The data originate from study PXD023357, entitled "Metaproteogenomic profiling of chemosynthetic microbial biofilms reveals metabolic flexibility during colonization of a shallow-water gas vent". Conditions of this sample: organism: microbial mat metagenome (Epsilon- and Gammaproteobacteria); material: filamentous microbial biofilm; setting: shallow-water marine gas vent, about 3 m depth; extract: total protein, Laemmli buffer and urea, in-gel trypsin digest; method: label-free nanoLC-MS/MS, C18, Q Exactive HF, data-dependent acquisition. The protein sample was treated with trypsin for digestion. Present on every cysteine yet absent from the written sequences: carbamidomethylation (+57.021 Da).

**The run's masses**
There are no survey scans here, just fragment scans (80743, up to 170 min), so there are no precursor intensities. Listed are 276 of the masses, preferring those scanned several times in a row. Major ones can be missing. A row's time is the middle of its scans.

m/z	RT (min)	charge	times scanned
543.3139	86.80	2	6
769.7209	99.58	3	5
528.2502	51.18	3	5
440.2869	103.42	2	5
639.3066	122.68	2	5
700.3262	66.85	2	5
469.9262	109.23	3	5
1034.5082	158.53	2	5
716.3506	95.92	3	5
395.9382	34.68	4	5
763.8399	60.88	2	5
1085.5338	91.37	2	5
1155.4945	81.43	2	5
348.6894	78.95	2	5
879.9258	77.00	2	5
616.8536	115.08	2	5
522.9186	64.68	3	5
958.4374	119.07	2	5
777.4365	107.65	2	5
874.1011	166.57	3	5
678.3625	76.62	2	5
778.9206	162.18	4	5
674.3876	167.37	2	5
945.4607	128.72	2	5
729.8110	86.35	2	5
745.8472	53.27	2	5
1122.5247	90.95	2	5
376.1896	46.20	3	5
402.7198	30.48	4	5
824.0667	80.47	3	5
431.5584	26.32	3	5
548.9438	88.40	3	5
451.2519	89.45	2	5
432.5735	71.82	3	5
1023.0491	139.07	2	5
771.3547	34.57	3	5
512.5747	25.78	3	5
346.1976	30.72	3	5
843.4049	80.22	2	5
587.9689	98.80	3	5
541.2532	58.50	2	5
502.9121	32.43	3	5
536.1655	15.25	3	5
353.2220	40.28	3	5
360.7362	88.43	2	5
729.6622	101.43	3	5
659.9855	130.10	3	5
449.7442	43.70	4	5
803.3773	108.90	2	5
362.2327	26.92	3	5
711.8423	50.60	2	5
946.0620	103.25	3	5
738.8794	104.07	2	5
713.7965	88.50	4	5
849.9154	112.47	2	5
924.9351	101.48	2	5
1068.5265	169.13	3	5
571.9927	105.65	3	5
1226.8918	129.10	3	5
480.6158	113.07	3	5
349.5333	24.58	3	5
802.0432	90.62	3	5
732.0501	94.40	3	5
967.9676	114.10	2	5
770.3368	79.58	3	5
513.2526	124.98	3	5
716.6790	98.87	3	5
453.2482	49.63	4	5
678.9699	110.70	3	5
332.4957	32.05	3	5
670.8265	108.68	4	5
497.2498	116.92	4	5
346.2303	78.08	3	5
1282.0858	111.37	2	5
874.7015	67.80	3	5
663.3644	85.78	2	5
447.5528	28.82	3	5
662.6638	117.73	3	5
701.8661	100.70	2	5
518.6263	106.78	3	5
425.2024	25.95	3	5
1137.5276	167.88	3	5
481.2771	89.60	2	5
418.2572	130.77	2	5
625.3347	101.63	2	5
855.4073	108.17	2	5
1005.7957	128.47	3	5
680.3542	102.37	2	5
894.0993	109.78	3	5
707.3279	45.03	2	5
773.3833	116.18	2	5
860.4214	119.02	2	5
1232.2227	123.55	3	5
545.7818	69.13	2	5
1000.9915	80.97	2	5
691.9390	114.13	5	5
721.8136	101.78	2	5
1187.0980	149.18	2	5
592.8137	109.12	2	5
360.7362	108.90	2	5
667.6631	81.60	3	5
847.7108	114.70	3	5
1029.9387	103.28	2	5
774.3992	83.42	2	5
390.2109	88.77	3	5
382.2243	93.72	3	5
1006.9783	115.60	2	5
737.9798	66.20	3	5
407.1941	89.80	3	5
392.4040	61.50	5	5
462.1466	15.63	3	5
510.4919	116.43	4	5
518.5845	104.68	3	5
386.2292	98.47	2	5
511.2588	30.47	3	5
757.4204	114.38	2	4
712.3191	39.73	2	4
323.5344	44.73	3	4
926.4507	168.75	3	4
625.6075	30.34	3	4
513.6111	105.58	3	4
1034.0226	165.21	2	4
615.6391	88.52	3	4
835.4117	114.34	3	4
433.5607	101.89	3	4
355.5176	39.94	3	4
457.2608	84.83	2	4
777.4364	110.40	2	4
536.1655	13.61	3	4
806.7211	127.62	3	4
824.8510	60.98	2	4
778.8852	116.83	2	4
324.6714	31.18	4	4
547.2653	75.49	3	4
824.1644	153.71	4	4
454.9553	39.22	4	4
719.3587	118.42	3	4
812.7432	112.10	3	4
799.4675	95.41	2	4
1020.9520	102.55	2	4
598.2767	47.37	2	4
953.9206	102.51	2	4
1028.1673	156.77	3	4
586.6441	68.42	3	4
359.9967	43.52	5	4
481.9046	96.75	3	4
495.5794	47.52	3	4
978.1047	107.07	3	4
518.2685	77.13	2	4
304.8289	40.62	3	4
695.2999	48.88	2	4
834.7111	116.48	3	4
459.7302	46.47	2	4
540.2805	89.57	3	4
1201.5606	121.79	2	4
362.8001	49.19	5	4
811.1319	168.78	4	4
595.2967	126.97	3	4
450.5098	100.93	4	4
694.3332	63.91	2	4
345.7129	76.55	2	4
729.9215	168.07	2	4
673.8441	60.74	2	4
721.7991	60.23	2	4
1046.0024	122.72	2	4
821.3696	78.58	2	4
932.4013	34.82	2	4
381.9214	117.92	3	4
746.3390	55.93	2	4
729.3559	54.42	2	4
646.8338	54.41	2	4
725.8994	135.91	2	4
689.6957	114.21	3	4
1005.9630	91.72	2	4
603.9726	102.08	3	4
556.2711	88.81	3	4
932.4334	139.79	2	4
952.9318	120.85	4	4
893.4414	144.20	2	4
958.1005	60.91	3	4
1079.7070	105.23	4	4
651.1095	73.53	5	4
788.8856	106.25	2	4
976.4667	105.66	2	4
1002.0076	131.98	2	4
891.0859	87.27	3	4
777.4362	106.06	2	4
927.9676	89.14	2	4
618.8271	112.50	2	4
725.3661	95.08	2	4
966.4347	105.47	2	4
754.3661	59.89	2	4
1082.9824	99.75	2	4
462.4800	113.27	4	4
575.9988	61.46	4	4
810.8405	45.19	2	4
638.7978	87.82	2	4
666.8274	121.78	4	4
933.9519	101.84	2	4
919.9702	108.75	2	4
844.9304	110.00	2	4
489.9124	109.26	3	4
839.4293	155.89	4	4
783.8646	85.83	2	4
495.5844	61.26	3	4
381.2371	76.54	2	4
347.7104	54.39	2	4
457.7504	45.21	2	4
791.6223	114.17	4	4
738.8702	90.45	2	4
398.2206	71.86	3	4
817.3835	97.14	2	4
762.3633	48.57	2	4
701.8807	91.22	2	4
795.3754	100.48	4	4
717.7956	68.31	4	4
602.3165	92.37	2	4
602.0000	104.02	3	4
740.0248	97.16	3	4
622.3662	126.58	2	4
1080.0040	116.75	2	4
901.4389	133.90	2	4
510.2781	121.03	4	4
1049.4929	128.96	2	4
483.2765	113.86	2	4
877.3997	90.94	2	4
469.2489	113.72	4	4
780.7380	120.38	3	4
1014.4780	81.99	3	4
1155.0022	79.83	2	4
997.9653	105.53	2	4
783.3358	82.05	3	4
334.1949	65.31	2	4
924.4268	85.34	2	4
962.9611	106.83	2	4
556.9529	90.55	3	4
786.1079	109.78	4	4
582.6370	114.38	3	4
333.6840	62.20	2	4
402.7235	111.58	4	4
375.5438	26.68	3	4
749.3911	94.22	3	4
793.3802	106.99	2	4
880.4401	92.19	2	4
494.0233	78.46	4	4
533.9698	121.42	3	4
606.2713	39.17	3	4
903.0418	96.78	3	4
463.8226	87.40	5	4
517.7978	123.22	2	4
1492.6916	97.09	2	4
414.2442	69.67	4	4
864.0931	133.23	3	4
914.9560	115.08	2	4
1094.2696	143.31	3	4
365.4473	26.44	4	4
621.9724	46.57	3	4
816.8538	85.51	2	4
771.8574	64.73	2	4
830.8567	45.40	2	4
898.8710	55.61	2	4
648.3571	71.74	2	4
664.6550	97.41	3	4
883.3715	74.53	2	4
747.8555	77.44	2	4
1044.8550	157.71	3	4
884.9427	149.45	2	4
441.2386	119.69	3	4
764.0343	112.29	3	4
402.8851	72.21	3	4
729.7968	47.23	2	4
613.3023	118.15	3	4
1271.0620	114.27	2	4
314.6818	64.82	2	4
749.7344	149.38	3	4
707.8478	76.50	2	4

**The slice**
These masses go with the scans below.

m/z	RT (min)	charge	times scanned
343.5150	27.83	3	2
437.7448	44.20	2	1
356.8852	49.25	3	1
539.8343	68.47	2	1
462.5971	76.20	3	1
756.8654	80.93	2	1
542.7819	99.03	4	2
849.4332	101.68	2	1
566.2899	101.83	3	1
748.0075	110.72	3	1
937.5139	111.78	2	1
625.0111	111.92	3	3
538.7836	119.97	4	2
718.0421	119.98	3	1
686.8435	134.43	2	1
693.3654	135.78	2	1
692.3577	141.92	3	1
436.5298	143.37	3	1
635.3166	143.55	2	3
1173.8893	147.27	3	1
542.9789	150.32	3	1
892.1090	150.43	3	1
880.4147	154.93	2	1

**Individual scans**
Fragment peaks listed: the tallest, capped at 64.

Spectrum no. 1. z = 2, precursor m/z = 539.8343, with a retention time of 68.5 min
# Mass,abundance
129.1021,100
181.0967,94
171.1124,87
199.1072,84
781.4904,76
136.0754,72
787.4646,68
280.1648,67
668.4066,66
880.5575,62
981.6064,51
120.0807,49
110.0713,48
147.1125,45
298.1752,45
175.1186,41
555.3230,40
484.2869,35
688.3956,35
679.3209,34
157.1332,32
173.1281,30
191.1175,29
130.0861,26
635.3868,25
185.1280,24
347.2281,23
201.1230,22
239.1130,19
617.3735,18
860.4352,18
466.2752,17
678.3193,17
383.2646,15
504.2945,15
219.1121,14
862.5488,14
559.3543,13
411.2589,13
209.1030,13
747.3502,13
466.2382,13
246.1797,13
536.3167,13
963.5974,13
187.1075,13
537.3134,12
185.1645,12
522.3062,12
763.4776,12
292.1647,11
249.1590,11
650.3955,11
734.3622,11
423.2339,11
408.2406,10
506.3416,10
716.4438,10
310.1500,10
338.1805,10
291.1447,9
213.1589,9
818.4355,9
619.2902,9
Peak identities: 110.07 is immonium H, 129.10 is y1-H2O, 130.09 is y1-NH3, 147.11 is y1, 157.13 is LA-CO internal, 171.11 is a2, 173.13 is TV-CO internal, 181.10 is b2-H2O, 185.13 is LA internal, 185.16 is VI-CO internal, 199.11 is b2, 201.12 is TV internal, 209.10 is AH internal, 213.16 is VI internal, 239.11 is HT internal, 246.18 is y2, 280.16 is b3-H2O, 298.18 is b3, 310.15 is AHT internal, 338.18 is HTV internal, 347.23 is y3, 383.26 is a4, 408.24 is b8-H2O++, 411.26 is b4, 423.23 is LAHT internal, 466.28 is y4-H2O, 484.29 is y4, 537.31 is y5-H2O, 555.32 is y5, 650.40 is y6-H2O, 668.41 is y6, 763.48 is y7-H2O, 781.49 is y7, 862.55 is y8-H2O, 880.56 is y8, 963.60 is y9-H2O, 981.61 is y9
Best match: PTVILAHTVK, near certain, 99%

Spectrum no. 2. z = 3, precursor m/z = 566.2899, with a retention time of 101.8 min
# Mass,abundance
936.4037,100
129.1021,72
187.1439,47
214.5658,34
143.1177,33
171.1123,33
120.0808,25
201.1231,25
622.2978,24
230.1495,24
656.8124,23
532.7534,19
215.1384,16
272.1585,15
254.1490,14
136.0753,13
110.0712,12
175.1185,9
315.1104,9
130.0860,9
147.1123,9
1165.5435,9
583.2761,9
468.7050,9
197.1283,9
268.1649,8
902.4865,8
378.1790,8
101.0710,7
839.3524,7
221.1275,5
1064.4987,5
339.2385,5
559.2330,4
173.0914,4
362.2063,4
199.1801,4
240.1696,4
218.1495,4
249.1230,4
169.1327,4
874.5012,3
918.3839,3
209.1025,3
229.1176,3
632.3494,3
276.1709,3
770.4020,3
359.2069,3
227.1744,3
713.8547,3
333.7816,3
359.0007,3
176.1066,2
Peak identities: 120.08 is immonium F, 129.10 is y1-H2O, 130.09 is y1-NH3, 143.12 is a2, 147.11 is y1, 171.11 is b2, 173.09 is AT internal, 187.14 is TI-CO internal, 197.13 is TI-H2O internal, 201.12 is y2-NH3, 215.14 is TI internal, 218.15 is y2, 221.13 is FT-CO internal, 230.15 is TK internal, 249.12 is FT internal, 254.15 is b3-H2O, 272.16 is b3, 315.11 is PGC internal, 362.21 is TIF internal, 378.18 is y3, 468.71 is y8++, 532.75 is y9++, 559.23 is PGCPF internal, 583.28 is y10++, 622.30 is y5, 656.81 is y11++, 839.35 is y7, 936.40 is y8, 1064.50 is y9, 1165.54 is y10
Best match: VATIFTKPGCPFCAK, near certain, 99%

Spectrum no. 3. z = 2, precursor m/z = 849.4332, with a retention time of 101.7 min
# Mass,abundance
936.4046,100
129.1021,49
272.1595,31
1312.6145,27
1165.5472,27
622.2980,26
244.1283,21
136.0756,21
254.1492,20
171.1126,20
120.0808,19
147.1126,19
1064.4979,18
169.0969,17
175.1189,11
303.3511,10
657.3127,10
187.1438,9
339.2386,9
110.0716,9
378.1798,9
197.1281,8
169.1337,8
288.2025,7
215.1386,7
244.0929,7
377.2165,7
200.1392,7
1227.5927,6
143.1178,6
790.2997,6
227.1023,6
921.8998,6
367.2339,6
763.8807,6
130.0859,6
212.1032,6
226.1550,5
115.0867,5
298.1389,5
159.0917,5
Peak identities: 120.08 is immonium F, 129.10 is y1-H2O, 130.09 is y1-NH3, 143.12 is a2, 147.11 is y1, 171.11 is b2, 187.14 is TI-CO internal, 197.13 is TI-H2O internal, 200.14 is y2-H2O, 215.14 is TI internal, 226.16 is KP internal, 254.15 is b3-H2O, 272.16 is b3, 367.23 is b4-H2O, 377.22 is FTK internal, 378.18 is y3, 622.30 is y5, 763.88 is y13++, 936.40 is y8, 1064.50 is y9, 1165.55 is y10, 1312.61 is y11
Best match: VATIFTKPGCPFCAK at M+1, near certain, 99%

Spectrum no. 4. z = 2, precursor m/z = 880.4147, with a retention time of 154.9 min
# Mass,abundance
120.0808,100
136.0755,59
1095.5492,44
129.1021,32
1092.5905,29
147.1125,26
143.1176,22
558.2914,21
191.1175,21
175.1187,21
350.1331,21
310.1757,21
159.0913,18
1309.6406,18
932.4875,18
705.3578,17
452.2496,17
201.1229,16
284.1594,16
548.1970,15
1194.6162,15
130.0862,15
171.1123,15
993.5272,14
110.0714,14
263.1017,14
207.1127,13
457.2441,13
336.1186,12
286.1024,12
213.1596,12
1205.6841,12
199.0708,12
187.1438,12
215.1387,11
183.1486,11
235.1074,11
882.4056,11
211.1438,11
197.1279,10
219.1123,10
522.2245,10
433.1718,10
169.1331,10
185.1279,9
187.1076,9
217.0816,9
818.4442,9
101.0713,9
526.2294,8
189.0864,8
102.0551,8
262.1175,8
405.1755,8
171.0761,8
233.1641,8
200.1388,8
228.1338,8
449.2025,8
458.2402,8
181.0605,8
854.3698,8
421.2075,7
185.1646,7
Peak identities: 102.06 is a1, 120.08 is immonium F, 129.10 is y1-H2O, 130.09 is y1-NH3, 136.08 is immonium Y, 147.11 is y1, 189.09 is a2, 199.07 is b2-H2O, 200.14 is NL-CO internal, 207.11 is SF-CO internal, 217.08 is b2, 228.13 is NL internal, 235.11 is SF internal, 263.10 is FD internal, 286.10 is b3-H2O, 310.18 is y2, 350.13 is SFD internal, 433.17 is b4-H2O, 449.20 is SFDV internal, 457.24 is y3, 548.20 is b5-H2O, 558.29 is y4, 705.36 is y5, 818.44 is y6, 932.49 is y7, 1095.55 is y8, 1194.62 is y9, 1309.64 is y10
Best match: ESSFDVYNLFTFYK, near certain, 99%

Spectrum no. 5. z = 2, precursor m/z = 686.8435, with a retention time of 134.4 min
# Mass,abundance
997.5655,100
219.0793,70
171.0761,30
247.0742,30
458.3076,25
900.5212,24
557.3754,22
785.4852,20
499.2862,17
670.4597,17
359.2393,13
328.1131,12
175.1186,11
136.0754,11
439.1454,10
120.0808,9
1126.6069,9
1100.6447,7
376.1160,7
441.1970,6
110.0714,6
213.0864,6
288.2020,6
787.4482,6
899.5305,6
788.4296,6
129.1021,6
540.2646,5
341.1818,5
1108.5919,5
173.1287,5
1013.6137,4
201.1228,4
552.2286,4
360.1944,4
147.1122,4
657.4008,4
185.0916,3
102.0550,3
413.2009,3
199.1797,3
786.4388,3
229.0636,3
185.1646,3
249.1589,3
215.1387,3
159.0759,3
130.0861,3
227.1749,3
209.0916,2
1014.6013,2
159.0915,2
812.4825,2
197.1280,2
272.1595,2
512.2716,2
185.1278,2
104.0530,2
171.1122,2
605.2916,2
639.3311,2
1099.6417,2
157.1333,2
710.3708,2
Peak identities: 102.06 is immonium E, 104.05 is immonium M, 157.13 is AL-CO internal, 171.11 is VA internal, 175.12 is y1, 185.09 is PD-CO internal, 185.13 is AL internal, 213.09 is PD internal, 219.08 is a2, 229.06 is b2-H2O, 247.07 is b2, 288.20 is y2, 328.11 is PDD internal, 359.24 is y3, 376.12 is b3, 441.20 is PDDL internal, 458.31 is y4, 499.29 is y9++, 540.26 is PDDLV internal, 557.38 is y5, 639.33 is PDDLVV internal, 670.46 is y6, 785.49 is y7, 900.52 is y8, 997.57 is y9, 1108.59 is y10-H2O, 1126.61 is y10
Best match: DMEPDDLVVALR, near certain, 99%

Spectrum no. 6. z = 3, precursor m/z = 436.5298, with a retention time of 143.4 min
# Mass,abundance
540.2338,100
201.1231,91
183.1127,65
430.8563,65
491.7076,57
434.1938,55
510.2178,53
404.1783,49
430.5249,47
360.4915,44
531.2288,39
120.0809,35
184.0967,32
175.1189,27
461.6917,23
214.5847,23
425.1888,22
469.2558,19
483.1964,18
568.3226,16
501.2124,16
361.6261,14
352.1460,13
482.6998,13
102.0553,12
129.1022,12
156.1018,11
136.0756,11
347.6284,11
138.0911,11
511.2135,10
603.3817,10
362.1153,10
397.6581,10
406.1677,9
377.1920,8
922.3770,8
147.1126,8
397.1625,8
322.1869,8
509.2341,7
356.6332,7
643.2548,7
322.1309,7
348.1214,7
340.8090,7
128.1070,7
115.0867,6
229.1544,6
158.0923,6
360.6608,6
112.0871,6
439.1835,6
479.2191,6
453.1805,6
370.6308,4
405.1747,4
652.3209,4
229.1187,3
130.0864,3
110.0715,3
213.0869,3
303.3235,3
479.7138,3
Peak identities: nothing assigned
Best match: no confident match

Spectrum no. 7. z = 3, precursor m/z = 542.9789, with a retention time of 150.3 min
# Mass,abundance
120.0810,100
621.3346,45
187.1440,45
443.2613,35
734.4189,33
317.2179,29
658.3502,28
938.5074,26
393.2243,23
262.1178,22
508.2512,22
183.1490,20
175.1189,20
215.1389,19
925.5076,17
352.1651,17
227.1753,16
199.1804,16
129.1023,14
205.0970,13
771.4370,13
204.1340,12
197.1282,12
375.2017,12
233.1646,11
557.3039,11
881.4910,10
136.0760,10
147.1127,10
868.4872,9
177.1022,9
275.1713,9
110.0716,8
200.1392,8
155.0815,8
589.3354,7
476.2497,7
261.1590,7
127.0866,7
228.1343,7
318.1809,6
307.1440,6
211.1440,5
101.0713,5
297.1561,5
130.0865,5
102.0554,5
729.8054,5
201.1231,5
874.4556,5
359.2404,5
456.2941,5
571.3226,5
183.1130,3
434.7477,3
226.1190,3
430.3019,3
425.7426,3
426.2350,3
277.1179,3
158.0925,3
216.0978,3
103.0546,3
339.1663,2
Peak identities: 120.08 is immonium F, 127.09 is GP-CO internal, 129.10 is y1-H2O, 130.09 is y1-NH3, 147.11 is y1, 155.08 is GP internal, 183.15 is PL-CO internal, 187.14 is a2, 197.13 is b2-H2O, 199.18 is LL-CO internal, 200.14 is y2-H2O, 201.12 is y2-NH3, 211.14 is PL internal, 215.14 is b2, 216.10 is TN internal, 226.12 is PAG internal, 227.18 is LL internal, 228.13 is NL internal, 233.16 is IF-CO internal, 261.16 is IF internal, 262.12 is FN internal, 275.17 is y3, 297.16 is PAGA internal, 375.20 is IFN internal, 425.74 is y9-H2O++, 426.24 is y5-NH3, 434.75 is y9++, 443.26 is y5, 476.25 is b4, 557.30 is y6, 571.32 is b5-H2O, 589.34 is b5, 658.35 is y7, 771.44 is y8, 868.49 is y9, 925.51 is y10
Best match: TIFNLLGPLTNPAGAK, near certain, 99%
Likely co-fragmented peptide: FGFLLDAFR, 2+, precursor 543.29. Ions: 175.12 is y1, 205.10 is b2, 352.17 is b3, 393.22 is y3, 508.25 is y4, 621.33 is y5, 734.42 is y6, 881.49 is y7, 938.51 is y8

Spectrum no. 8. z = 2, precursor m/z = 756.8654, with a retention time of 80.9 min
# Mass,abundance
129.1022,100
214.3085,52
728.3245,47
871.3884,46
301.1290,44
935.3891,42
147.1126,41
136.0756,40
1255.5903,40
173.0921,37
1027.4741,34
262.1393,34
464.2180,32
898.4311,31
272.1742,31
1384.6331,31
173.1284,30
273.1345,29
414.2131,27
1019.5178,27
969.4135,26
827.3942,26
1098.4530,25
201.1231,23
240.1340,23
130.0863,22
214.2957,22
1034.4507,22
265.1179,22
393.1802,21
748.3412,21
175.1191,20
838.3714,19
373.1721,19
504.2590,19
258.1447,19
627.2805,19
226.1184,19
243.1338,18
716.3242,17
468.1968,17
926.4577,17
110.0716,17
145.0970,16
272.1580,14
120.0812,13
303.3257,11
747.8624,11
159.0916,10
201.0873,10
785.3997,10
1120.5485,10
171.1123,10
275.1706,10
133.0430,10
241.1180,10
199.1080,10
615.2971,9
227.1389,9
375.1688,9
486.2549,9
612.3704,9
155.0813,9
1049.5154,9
Peak identities: 129.10 is y1-H2O, 130.09 is y1-NH3, 136.08 is immonium Y, 147.11 is y1, 240.13 is b2-H2O, 241.12 is b2-NH3, 258.14 is b2, 272.16 is y2-H2O, 373.17 is b3, 486.25 is b4, 615.30 is b5, 747.86 is precursor-H2O++, 827.39 is y7, 898.43 is y8, 1027.47 is y9, 1255.59 is y11, 1384.63 is y12
Best match: KEDIEAATYAME(+14.02)K, very likely, 90%

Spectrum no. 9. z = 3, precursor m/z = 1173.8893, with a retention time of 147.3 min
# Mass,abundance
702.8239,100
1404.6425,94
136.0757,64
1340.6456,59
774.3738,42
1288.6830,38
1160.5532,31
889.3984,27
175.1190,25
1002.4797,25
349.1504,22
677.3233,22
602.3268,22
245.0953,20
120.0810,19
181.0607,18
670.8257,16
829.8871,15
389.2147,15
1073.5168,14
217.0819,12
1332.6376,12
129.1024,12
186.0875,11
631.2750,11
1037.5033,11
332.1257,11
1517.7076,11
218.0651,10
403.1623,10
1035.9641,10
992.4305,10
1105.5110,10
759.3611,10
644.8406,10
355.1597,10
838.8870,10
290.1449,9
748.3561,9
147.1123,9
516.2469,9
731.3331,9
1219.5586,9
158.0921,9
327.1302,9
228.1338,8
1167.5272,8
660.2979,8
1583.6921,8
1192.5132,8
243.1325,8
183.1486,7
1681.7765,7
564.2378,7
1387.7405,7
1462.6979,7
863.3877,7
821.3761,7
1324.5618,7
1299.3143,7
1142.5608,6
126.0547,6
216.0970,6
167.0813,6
Peak identities: 136.08 is immonium Y, 158.09 is a2, 175.12 is y1, 186.09 is b2, 216.10 is SQ internal, 217.08 is N(+0.98)T internal, 228.13 is LN internal, 243.13 is EL internal, 245.10 is PM(+15.99) internal, 290.14 is y2, 332.13 is b3-NH3, 349.15 is b3, 389.21 is y3, 403.16 is PM(+15.99)SA internal, 516.25 is PM(+15.99)SAL internal, 564.24 is b5, 602.33 is y5, 631.28 is PM(+15.99)SALD internal, 660.30 is b6-NH3, 670.83 is y13-CH4SO++, 677.32 is b6, 702.82 is y13++, 731.33 is b7-NH3, 748.36 is b7, 759.36 is y14++, 774.37 is y7, 863.39 is b8, 889.40 is y8, 992.43 is b9, 1002.48 is y9, 1073.52 is y10, 1105.51 is b10, 1160.55 is y11, 1219.56 is b11, 1332.64 is b12, 1340.65 is y13-CH4SO, 1404.64 is y13, 1517.71 is y14
Best match: NAYSQLADELNIKN(+0.98)TYYIPM(+15.99)SALDGDNVVDR, very likely, 85%; else something unlisted, long shot, 15%

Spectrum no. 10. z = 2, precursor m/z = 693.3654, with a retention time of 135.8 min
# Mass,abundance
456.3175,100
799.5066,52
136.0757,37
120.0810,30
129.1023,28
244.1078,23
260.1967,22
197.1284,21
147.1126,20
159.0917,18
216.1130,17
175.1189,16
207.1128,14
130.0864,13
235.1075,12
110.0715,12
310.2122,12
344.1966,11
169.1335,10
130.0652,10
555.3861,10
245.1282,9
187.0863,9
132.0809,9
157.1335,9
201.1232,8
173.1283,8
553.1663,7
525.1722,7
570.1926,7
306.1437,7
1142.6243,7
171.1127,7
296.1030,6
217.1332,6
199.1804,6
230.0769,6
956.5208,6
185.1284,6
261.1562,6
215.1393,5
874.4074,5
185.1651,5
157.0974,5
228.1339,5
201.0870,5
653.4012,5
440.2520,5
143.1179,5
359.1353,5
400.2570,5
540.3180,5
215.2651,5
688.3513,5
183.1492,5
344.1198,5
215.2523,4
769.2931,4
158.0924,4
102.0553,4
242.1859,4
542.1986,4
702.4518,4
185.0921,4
Peak identities: 120.08 is immonium F, 129.10 is y1-H2O, 130.09 is y1-NH3, 147.11 is y1, 159.09 is immonium W, 169.13 is VP-CO internal, 197.13 is VP internal, 216.11 is a2, 217.13 is PF-CO internal, 230.08 is DN internal, 242.19 is y2-H2O, 244.11 is b2, 245.13 is PF internal, 260.20 is y2, 310.21 is PVI internal, 344.12 is DNN internal, 344.20 is PFV internal, 359.14 is b3, 400.26 is y7++, 456.32 is y4, 540.32 is PFVPV internal, 555.39 is y5, 570.19 is b5-NH3, 653.40 is PFVPVI internal, 702.45 is y6, 799.51 is y7, 1142.62 is y10
Best match: GWDNNPFVPVIK, near certain, 99%

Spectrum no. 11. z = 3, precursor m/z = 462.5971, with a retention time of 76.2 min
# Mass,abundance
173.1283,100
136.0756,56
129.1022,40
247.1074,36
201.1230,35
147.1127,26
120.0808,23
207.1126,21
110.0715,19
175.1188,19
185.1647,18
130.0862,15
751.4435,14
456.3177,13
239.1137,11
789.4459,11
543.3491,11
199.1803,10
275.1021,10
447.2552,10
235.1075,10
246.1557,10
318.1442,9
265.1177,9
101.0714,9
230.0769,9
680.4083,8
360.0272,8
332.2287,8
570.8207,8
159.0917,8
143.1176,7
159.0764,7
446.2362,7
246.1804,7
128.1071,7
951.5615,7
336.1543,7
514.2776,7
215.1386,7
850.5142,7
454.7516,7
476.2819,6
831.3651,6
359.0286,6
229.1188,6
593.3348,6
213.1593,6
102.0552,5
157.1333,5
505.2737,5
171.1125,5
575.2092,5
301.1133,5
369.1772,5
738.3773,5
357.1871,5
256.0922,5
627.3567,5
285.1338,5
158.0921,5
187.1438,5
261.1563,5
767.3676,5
Peak identities: 110.07 is immonium H, 129.10 is y1-H2O, 130.09 is y1-NH3, 136.08 is immonium Y, 147.11 is y1, 187.14 is a2, 215.14 is b2, 246.18 is y2, 456.32 is y4, 543.35 is y5, 680.41 is y6, 751.44 is y7, 850.51 is y8
Best match: TIAYSVAHSPLVK, near certain, 99%

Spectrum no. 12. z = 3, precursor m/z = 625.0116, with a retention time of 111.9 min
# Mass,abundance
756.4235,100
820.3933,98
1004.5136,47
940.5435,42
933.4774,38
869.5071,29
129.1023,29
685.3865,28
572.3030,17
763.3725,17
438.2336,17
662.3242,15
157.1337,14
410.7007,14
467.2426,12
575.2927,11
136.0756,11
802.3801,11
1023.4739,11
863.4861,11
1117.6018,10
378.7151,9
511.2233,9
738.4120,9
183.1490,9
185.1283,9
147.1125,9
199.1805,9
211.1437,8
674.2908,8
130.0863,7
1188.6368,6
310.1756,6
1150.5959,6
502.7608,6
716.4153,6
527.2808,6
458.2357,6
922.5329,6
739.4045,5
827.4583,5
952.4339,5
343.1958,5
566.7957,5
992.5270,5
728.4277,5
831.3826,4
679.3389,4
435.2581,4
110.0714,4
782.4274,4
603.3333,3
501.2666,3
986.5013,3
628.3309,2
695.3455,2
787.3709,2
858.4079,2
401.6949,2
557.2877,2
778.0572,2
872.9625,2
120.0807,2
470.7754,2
Peak identities: 110.07 is immonium H, 129.10 is y1-H2O, 130.09 is y1-NH3, 136.08 is immonium Y, 147.11 is y1, 157.13 is AL-CO internal, 185.13 is AL internal, 310.18 is y2, 343.20 is b7++, 378.72 is b8++, 401.69 is y8-H2O++, 410.70 is y8++, 435.26 is b9++, 438.23 is y4, 458.24 is y9-H2O++, 467.24 is y9++, 470.78 is b10++, 501.27 is b5, 502.76 is y10++, 572.30 is b6, 575.29 is y5, 662.32 is y6, 685.39 is b7, 728.43 is a8, 738.41 is b8-H2O, 739.40 is b8-NH3, 756.42 is b8, 763.37 is y7, 782.43 is b17++, 802.38 is y8-H2O, 820.39 is y8, 869.51 is b9, 872.96 is y18++, 922.53 is b10-H2O, 933.48 is y9, 940.54 is b10, 986.50 is y10-H2O, 1004.51 is y10, 1117.60 is y11, 1188.64 is y12
Best match: KTGVDALAIAIGTSHGAYK, near certain, 99%

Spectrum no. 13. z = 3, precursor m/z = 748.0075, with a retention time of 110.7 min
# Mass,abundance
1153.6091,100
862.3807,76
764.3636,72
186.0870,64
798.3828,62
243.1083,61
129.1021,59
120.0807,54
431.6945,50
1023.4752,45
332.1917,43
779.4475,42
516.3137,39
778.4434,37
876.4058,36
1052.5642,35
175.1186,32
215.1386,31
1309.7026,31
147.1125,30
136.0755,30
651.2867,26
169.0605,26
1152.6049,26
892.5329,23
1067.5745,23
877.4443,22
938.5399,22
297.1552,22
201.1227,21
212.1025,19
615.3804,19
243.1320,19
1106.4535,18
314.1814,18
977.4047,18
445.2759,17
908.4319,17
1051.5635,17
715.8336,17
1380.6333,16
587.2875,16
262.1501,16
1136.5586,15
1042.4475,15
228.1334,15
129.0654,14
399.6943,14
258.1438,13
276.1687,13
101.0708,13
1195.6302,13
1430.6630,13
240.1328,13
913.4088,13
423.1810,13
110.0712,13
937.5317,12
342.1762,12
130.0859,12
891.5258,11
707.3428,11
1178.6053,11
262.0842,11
Peak identities: 101.07 is immonium Q, 120.08 is immonium F, 175.12 is y1, 262.15 is y2, 276.17 is b2, 399.69 is y8-CH4SO++, 423.18 is y8-NH3++, 431.69 is y8++, 587.29 is y6-CH4SO, 651.29 is y6, 798.38 is y8-CH4SO, 862.38 is y8, 876.41 is b7, 913.41 is y9-CH4SO, 977.40 is y9, 1023.48 is b8, 1042.45 is y10-CH4SO, 1106.45 is y10, 1136.56 is b9, 1380.63 is b11
Best match: FKIDEQDFIEDPNGM(+15.99)NASR, near certain, 99%
Likely co-fragmented peptide: GQGVTCIYVAIGQK, 2+, precursor 747.39. Ions: 147.11 is y1, 186.09 is b2, 243.11 is b3, 332.19 is y3, 342.18 is b4, 445.28 is y4, 516.31 is y5, 615.38 is y6, 778.44 is y7, 891.53 is y8, 1051.56 is y9, 1152.60 is y10

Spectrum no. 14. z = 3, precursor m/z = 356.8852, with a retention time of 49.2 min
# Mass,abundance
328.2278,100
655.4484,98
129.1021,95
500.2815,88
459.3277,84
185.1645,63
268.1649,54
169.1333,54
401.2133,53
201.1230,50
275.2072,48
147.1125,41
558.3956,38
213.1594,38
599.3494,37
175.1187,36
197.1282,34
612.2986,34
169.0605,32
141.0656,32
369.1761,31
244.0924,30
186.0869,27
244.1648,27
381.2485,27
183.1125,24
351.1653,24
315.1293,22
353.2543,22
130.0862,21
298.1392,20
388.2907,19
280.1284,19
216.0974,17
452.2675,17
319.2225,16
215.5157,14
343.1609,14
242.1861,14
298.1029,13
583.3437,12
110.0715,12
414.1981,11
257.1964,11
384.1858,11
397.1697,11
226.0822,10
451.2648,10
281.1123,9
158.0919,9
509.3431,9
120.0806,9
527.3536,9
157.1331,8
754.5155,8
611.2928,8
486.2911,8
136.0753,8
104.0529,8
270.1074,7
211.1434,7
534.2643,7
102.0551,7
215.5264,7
Peak identities: 102.06 is immonium E, 129.10 is y1-H2O, 130.09 is y1-NH3, 147.11 is y1, 158.09 is a2, 169.06 is b2-NH3, 186.09 is b2, 257.20 is y2-H2O, 268.16 is PVA internal, 275.21 is y2, 298.10 is b3-NH3, 315.13 is b3, 328.23 is y6++, 343.16 is NEV internal, 381.25 is PVAI internal, 388.29 is y3, 397.17 is b4-NH3, 414.20 is b4, 459.33 is y4, 509.34 is PVAIK internal, 558.40 is y5, 655.45 is y6, 754.52 is y7
Best match: ANEVPVAIKK, near certain, 99%

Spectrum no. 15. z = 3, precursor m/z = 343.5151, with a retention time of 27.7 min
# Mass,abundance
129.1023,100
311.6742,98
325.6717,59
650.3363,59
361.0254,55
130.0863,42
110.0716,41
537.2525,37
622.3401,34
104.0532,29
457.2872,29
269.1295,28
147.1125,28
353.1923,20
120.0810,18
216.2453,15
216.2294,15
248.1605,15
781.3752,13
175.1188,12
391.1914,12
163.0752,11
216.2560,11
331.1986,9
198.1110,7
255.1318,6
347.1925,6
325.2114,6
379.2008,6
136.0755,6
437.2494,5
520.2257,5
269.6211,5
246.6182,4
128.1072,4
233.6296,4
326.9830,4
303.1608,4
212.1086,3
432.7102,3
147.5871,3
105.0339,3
Peak identities: 104.05 is immonium M, 110.07 is immonium H, 129.10 is y1-H2O, 130.09 is y1-NH3, 147.11 is y1, 147.59 is b2++, 212.11 is b3++, 248.16 is y2, 269.13 is b4++, 325.67 is b5++, 379.20 is y3, 391.19 is b6++, 432.71 is b7-H2O++, 520.23 is b4-NH3, 537.25 is b4, 622.34 is a5, 650.34 is b5, 781.38 is b6
Best match: HRENIMTK, near certain, 99%

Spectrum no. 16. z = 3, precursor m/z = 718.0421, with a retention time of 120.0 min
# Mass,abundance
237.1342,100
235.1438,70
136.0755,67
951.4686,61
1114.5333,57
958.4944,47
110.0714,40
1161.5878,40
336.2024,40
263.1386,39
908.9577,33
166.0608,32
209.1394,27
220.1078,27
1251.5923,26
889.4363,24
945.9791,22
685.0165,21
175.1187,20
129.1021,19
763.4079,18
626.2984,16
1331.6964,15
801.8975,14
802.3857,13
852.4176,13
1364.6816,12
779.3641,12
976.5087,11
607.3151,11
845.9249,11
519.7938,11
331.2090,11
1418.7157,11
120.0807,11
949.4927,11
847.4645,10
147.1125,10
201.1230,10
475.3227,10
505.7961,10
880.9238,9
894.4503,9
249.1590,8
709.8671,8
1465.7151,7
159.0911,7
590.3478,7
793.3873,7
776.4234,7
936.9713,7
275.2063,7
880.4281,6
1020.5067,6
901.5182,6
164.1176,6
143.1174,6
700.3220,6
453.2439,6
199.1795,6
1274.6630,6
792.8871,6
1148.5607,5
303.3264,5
Peak identities: 110.07 is immonium H, 120.08 is immonium F, 136.08 is immonium Y, 175.12 is y1, 209.14 is a2, 237.13 is b2, 331.21 is y3, 336.20 is b3, 453.24 is LTHT internal, 519.79 is b9++, 607.32 is y5, 626.30 is y11++, 685.02 is y18+++, 763.41 is y7, 792.89 is y14-H2O++, 793.39 is y14-NH3++, 801.90 is y14++, 852.42 is y15++, 894.45 is y8, 901.52 is b8, 908.96 is y16++, 949.49 is y17-H2O++, 951.47 is y9, 958.49 is y17++, 1114.53 is y10, 1251.59 is y11, 1364.68 is y12, 1465.72 is y13
Best match: VHVLTHTLHYGMGVFEGVR, near certain, 99%

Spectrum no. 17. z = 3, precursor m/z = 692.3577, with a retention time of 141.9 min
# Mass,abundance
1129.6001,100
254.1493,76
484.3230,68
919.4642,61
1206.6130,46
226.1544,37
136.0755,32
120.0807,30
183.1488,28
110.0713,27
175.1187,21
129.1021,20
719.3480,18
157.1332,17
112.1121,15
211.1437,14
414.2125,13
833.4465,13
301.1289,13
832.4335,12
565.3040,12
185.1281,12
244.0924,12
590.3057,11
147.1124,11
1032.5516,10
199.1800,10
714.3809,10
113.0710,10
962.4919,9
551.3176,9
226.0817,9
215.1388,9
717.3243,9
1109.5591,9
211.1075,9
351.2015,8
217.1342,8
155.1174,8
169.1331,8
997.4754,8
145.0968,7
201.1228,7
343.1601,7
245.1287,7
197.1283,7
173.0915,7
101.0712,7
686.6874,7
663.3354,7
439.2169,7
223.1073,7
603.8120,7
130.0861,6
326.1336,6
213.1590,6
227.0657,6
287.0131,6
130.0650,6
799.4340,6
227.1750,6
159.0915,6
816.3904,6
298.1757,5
Peak identities: nothing assigned
Best match: unknown

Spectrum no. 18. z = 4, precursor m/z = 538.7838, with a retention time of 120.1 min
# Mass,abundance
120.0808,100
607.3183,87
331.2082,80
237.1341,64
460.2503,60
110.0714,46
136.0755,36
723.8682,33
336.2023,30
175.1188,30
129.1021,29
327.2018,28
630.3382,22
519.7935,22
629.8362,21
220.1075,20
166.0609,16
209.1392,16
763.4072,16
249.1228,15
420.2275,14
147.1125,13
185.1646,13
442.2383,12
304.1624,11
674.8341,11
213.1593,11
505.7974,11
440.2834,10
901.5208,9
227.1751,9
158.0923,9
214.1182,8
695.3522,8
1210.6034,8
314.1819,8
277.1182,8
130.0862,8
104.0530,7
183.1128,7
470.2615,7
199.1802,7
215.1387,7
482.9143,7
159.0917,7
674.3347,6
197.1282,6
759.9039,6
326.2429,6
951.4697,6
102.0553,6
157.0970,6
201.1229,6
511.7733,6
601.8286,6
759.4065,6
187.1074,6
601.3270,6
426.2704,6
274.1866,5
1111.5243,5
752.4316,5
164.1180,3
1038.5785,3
Same neutral mass as scan 16, in a different charge state and at about the same time. Recurring here: that scan's b3, b8, b9++, y1, y3, y5, y7 and y9.
Peak identities: 102.06 is immonium E, 104.05 is immonium M, 110.07 is immonium H, 120.08 is immonium F, 129.10 is GV-CO internal, 136.08 is immonium Y, 157.10 is GV internal, 158.09 is y1-NH3, 175.12 is y1, 185.16 is VL-CO internal, 197.13 is LT-H2O internal, 209.14 is a2, 213.16 is VL internal, 215.14 is LT internal, 237.13 is b2, 249.12 is FE-CO internal, 274.19 is y2, 277.12 is FE internal, 304.16 is y5++, 314.18 is y3-NH3, 331.21 is y3, 336.20 is b3, 420.23 is b11+++, 442.24 is y4-H2O, 460.25 is y4, 482.91 is b13+++, 519.79 is b9++, 601.33 is b10++, 601.83 is b10++ iso1, 607.32 is y5, 629.84 is b11++, 630.34 is b11++ iso1, 695.35 is b12++, 723.87 is b13++, 763.41 is y7, 901.52 is b8, 951.47 is y9, 1038.58 is b9
Best match: VHVLTHTLHYGMGVFEGVR, near certain, 99%

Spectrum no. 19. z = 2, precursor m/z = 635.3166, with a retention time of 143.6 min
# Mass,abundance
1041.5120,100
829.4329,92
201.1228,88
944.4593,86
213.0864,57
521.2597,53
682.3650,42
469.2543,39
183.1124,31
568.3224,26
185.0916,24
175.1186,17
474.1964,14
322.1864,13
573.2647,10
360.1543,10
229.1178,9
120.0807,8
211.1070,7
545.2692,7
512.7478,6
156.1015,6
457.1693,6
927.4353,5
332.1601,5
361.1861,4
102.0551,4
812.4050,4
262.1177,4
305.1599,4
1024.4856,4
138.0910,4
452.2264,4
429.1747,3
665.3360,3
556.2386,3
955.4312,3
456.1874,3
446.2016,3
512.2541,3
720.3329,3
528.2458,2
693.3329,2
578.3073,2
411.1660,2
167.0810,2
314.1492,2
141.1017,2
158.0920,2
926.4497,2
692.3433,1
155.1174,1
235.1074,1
Peak identities: 102.06 is a1, 120.08 is immonium F, 158.09 is y1-NH3, 175.12 is y1, 185.09 is PD-CO internal, 201.12 is a2, 211.11 is b2-H2O, 213.09 is PD internal, 229.12 is b2, 262.12 is FN internal, 305.16 is y2-NH3, 322.19 is y2, 360.15 is PDF internal, 361.19 is FNV internal, 452.23 is y3-NH3, 469.25 is y3, 474.20 is PDFN internal, 512.25 is y8-H2O++, 512.75 is y8-NH3++, 521.26 is y8++, 568.32 is y4, 573.26 is PDFNV internal, 665.34 is y5-NH3, 682.37 is y5, 720.33 is PDFNVF internal, 812.41 is y6-NH3, 829.43 is y6, 926.45 is y7-H2O, 927.44 is y7-NH3, 944.46 is y7, 1024.49 is y8-NH3, 1041.51 is y8
Best match: EVPDFNVFFR, near certain, 99%

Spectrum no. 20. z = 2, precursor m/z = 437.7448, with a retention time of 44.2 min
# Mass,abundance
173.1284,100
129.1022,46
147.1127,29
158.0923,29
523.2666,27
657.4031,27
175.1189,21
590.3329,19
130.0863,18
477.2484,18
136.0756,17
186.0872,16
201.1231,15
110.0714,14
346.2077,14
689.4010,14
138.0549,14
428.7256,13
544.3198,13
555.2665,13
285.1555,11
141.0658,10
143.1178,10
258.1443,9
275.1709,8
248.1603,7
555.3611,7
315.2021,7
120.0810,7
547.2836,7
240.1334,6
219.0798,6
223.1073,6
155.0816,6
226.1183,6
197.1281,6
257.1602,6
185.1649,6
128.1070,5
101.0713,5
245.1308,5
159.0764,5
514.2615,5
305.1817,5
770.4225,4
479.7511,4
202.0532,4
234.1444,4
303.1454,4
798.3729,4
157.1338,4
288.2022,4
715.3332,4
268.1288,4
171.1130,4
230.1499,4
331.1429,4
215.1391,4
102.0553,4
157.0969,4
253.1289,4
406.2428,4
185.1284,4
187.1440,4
Peak identities: 101.07 is immonium Q, 129.10 is y1-H2O, 130.09 is y1-NH3, 147.11 is y1, 158.09 is a2, 186.09 is b2, 257.16 is a3, 258.14 is y2-NH3, 268.13 is b3-NH3, 275.17 is y2, 285.16 is b3, 331.14 is MAQ internal, 346.21 is y3, 477.25 is y4, 590.33 is y5, 689.40 is y6
Best match: NAVIMAQK, near certain, 99%

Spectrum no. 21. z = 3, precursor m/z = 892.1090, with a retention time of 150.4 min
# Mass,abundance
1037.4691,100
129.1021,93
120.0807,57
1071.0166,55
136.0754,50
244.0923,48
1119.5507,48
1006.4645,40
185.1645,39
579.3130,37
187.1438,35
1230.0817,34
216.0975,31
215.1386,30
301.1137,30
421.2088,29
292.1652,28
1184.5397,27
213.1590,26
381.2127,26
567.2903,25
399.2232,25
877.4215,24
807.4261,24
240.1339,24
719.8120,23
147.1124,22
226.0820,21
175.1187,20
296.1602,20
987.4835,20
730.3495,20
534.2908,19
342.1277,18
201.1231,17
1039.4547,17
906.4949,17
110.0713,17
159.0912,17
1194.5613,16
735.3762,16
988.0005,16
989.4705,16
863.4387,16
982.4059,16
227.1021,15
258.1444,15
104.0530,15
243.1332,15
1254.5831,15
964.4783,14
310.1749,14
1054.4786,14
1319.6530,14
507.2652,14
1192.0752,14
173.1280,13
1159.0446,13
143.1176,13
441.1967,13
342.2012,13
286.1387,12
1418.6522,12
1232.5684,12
Peak identities: 110.07 is immonium H, 120.08 is immonium F, 129.10 is y1-H2O, 136.08 is immonium Y, 147.11 is y1, 258.14 is y2-NH3, 292.17 is b2, 342.13 is PED internal, 421.21 is b3, 441.20 is PEDV internal, 534.29 is b4, 989.47 is y7, 1071.02 is y17++, 1192.08 is y19++, 1254.58 is y9
Best match: YKELPEDVVALYHQFYEQFQK, very likely, 90%

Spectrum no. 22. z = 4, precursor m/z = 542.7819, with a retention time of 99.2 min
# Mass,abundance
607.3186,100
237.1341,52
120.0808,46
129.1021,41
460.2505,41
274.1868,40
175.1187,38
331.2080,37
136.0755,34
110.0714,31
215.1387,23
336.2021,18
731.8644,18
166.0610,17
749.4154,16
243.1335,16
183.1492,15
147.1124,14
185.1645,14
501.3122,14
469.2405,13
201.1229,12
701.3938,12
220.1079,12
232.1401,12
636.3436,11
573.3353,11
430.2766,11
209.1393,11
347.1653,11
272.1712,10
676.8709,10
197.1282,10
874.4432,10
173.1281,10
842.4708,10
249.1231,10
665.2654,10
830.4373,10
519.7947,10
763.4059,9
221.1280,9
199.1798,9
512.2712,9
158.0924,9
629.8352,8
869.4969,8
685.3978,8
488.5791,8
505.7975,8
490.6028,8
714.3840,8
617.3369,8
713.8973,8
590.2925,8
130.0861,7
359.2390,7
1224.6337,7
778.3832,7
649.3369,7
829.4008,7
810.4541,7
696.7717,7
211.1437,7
Against scan 18, the neutral mass is about 15.99 Da heavier. Shared peaks include that scan's b9++, b11++, y1, y2, y3, y4, y5 and y7. Moved by the same mass, divided by the ion's charge: that scan's b13++ to 731.86.
Peak identities: 110.07 is immonium H, 120.08 is immonium F, 136.08 is immonium Y, 158.09 is y1-NH3, 175.12 is y1, 197.13 is LT-H2O internal, 209.14 is a2, 215.14 is LT internal, 237.13 is b2, 274.19 is y2, 331.21 is y3, 336.20 is b3, 460.25 is y4, 469.24 is b12+++, 519.79 is b9++, 590.29 is y5-NH3, 607.32 is y5, 629.84 is b11++, 731.86 is b13++, 763.41 is y7
Best match: VHVLTHTLHYGM(+15.99)GVFEGVR, near certain, 99%

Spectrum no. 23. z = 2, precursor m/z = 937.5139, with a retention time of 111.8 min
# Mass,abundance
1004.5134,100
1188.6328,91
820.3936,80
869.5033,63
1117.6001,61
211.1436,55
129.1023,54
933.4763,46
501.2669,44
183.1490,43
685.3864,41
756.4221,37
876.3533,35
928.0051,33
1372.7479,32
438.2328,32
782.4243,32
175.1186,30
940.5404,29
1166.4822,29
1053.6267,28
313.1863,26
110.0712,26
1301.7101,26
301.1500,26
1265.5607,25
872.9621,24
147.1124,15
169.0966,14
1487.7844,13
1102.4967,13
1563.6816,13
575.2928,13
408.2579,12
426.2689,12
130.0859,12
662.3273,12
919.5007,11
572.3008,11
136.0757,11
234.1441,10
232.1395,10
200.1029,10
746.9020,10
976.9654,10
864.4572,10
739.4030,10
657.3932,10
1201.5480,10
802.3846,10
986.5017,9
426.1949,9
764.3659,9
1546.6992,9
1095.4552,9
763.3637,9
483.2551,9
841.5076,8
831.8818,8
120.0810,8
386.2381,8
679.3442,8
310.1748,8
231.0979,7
Peak identities: 110.07 is immonium H, 129.10 is y1-H2O, 130.09 is y1-NH3, 136.08 is immonium Y, 147.11 is y1, 310.17 is y2, 386.24 is b4, 438.23 is y4, 483.26 is b5-H2O, 501.27 is b5, 572.30 is b6, 575.29 is y5, 657.39 is a7, 662.33 is y6, 685.39 is b7, 739.40 is b8-NH3, 746.90 is b16++, 756.42 is b8, 763.36 is y7, 764.37 is y7 iso1, 782.42 is b17++, 802.38 is y8-H2O, 820.39 is y8, 841.51 is a9, 864.46 is y18-NH3++, 869.50 is b9, 872.96 is y18++, 928.01 is precursor-H2O++, 933.48 is y9, 940.54 is b10, 986.50 is y10-H2O, 1004.51 is y10, 1053.63 is b11, 1117.60 is y11, 1188.63 is y12, 1301.71 is y13, 1372.75 is y14, 1487.78 is y15
Best match: KTGVDALAIAIGTSHGAYK at M+1, near certain, 99%

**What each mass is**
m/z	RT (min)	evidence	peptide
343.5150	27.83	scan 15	HRENIMTK
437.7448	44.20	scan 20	NAVIMAQK
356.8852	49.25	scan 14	ANEVPVAIKK
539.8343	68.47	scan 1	PTVILAHTVK
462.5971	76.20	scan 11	TIAYSVAHSPLVK
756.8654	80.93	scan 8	KEDIEAATYAME(+14.02)K
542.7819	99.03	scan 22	VHVLTHTLHYGM(+15.99)GVFEGVR
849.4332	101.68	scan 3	VATIFTKPGCPFCAK at M+1
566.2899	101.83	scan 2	VATIFTKPGCPFCAK
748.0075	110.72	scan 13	FKIDEQDFIEDPNGM(+15.99)NASR
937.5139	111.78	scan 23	KTGVDALAIAIGTSHGAYK at M+1
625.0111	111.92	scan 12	KTGVDALAIAIGTSHGAYK
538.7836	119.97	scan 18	VHVLTHTLHYGMGVFEGVR
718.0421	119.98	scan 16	VHVLTHTLHYGMGVFEGVR
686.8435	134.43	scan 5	DMEPDDLVVALR
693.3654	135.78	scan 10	GWDNNPFVPVIK
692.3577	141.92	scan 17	unassigned
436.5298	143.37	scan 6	unassigned
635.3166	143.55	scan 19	EVPDFNVFFR
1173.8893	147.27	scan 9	NAYSQLADELNIKN(+0.98)TYYIPM(+15.99)SALDGDNVVDR
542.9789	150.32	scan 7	TIFNLLGPLTNPAGAK
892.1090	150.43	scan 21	YKELPEDVVALYHQFYEQFQK
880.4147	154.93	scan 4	ESSFDVYNLFTFYK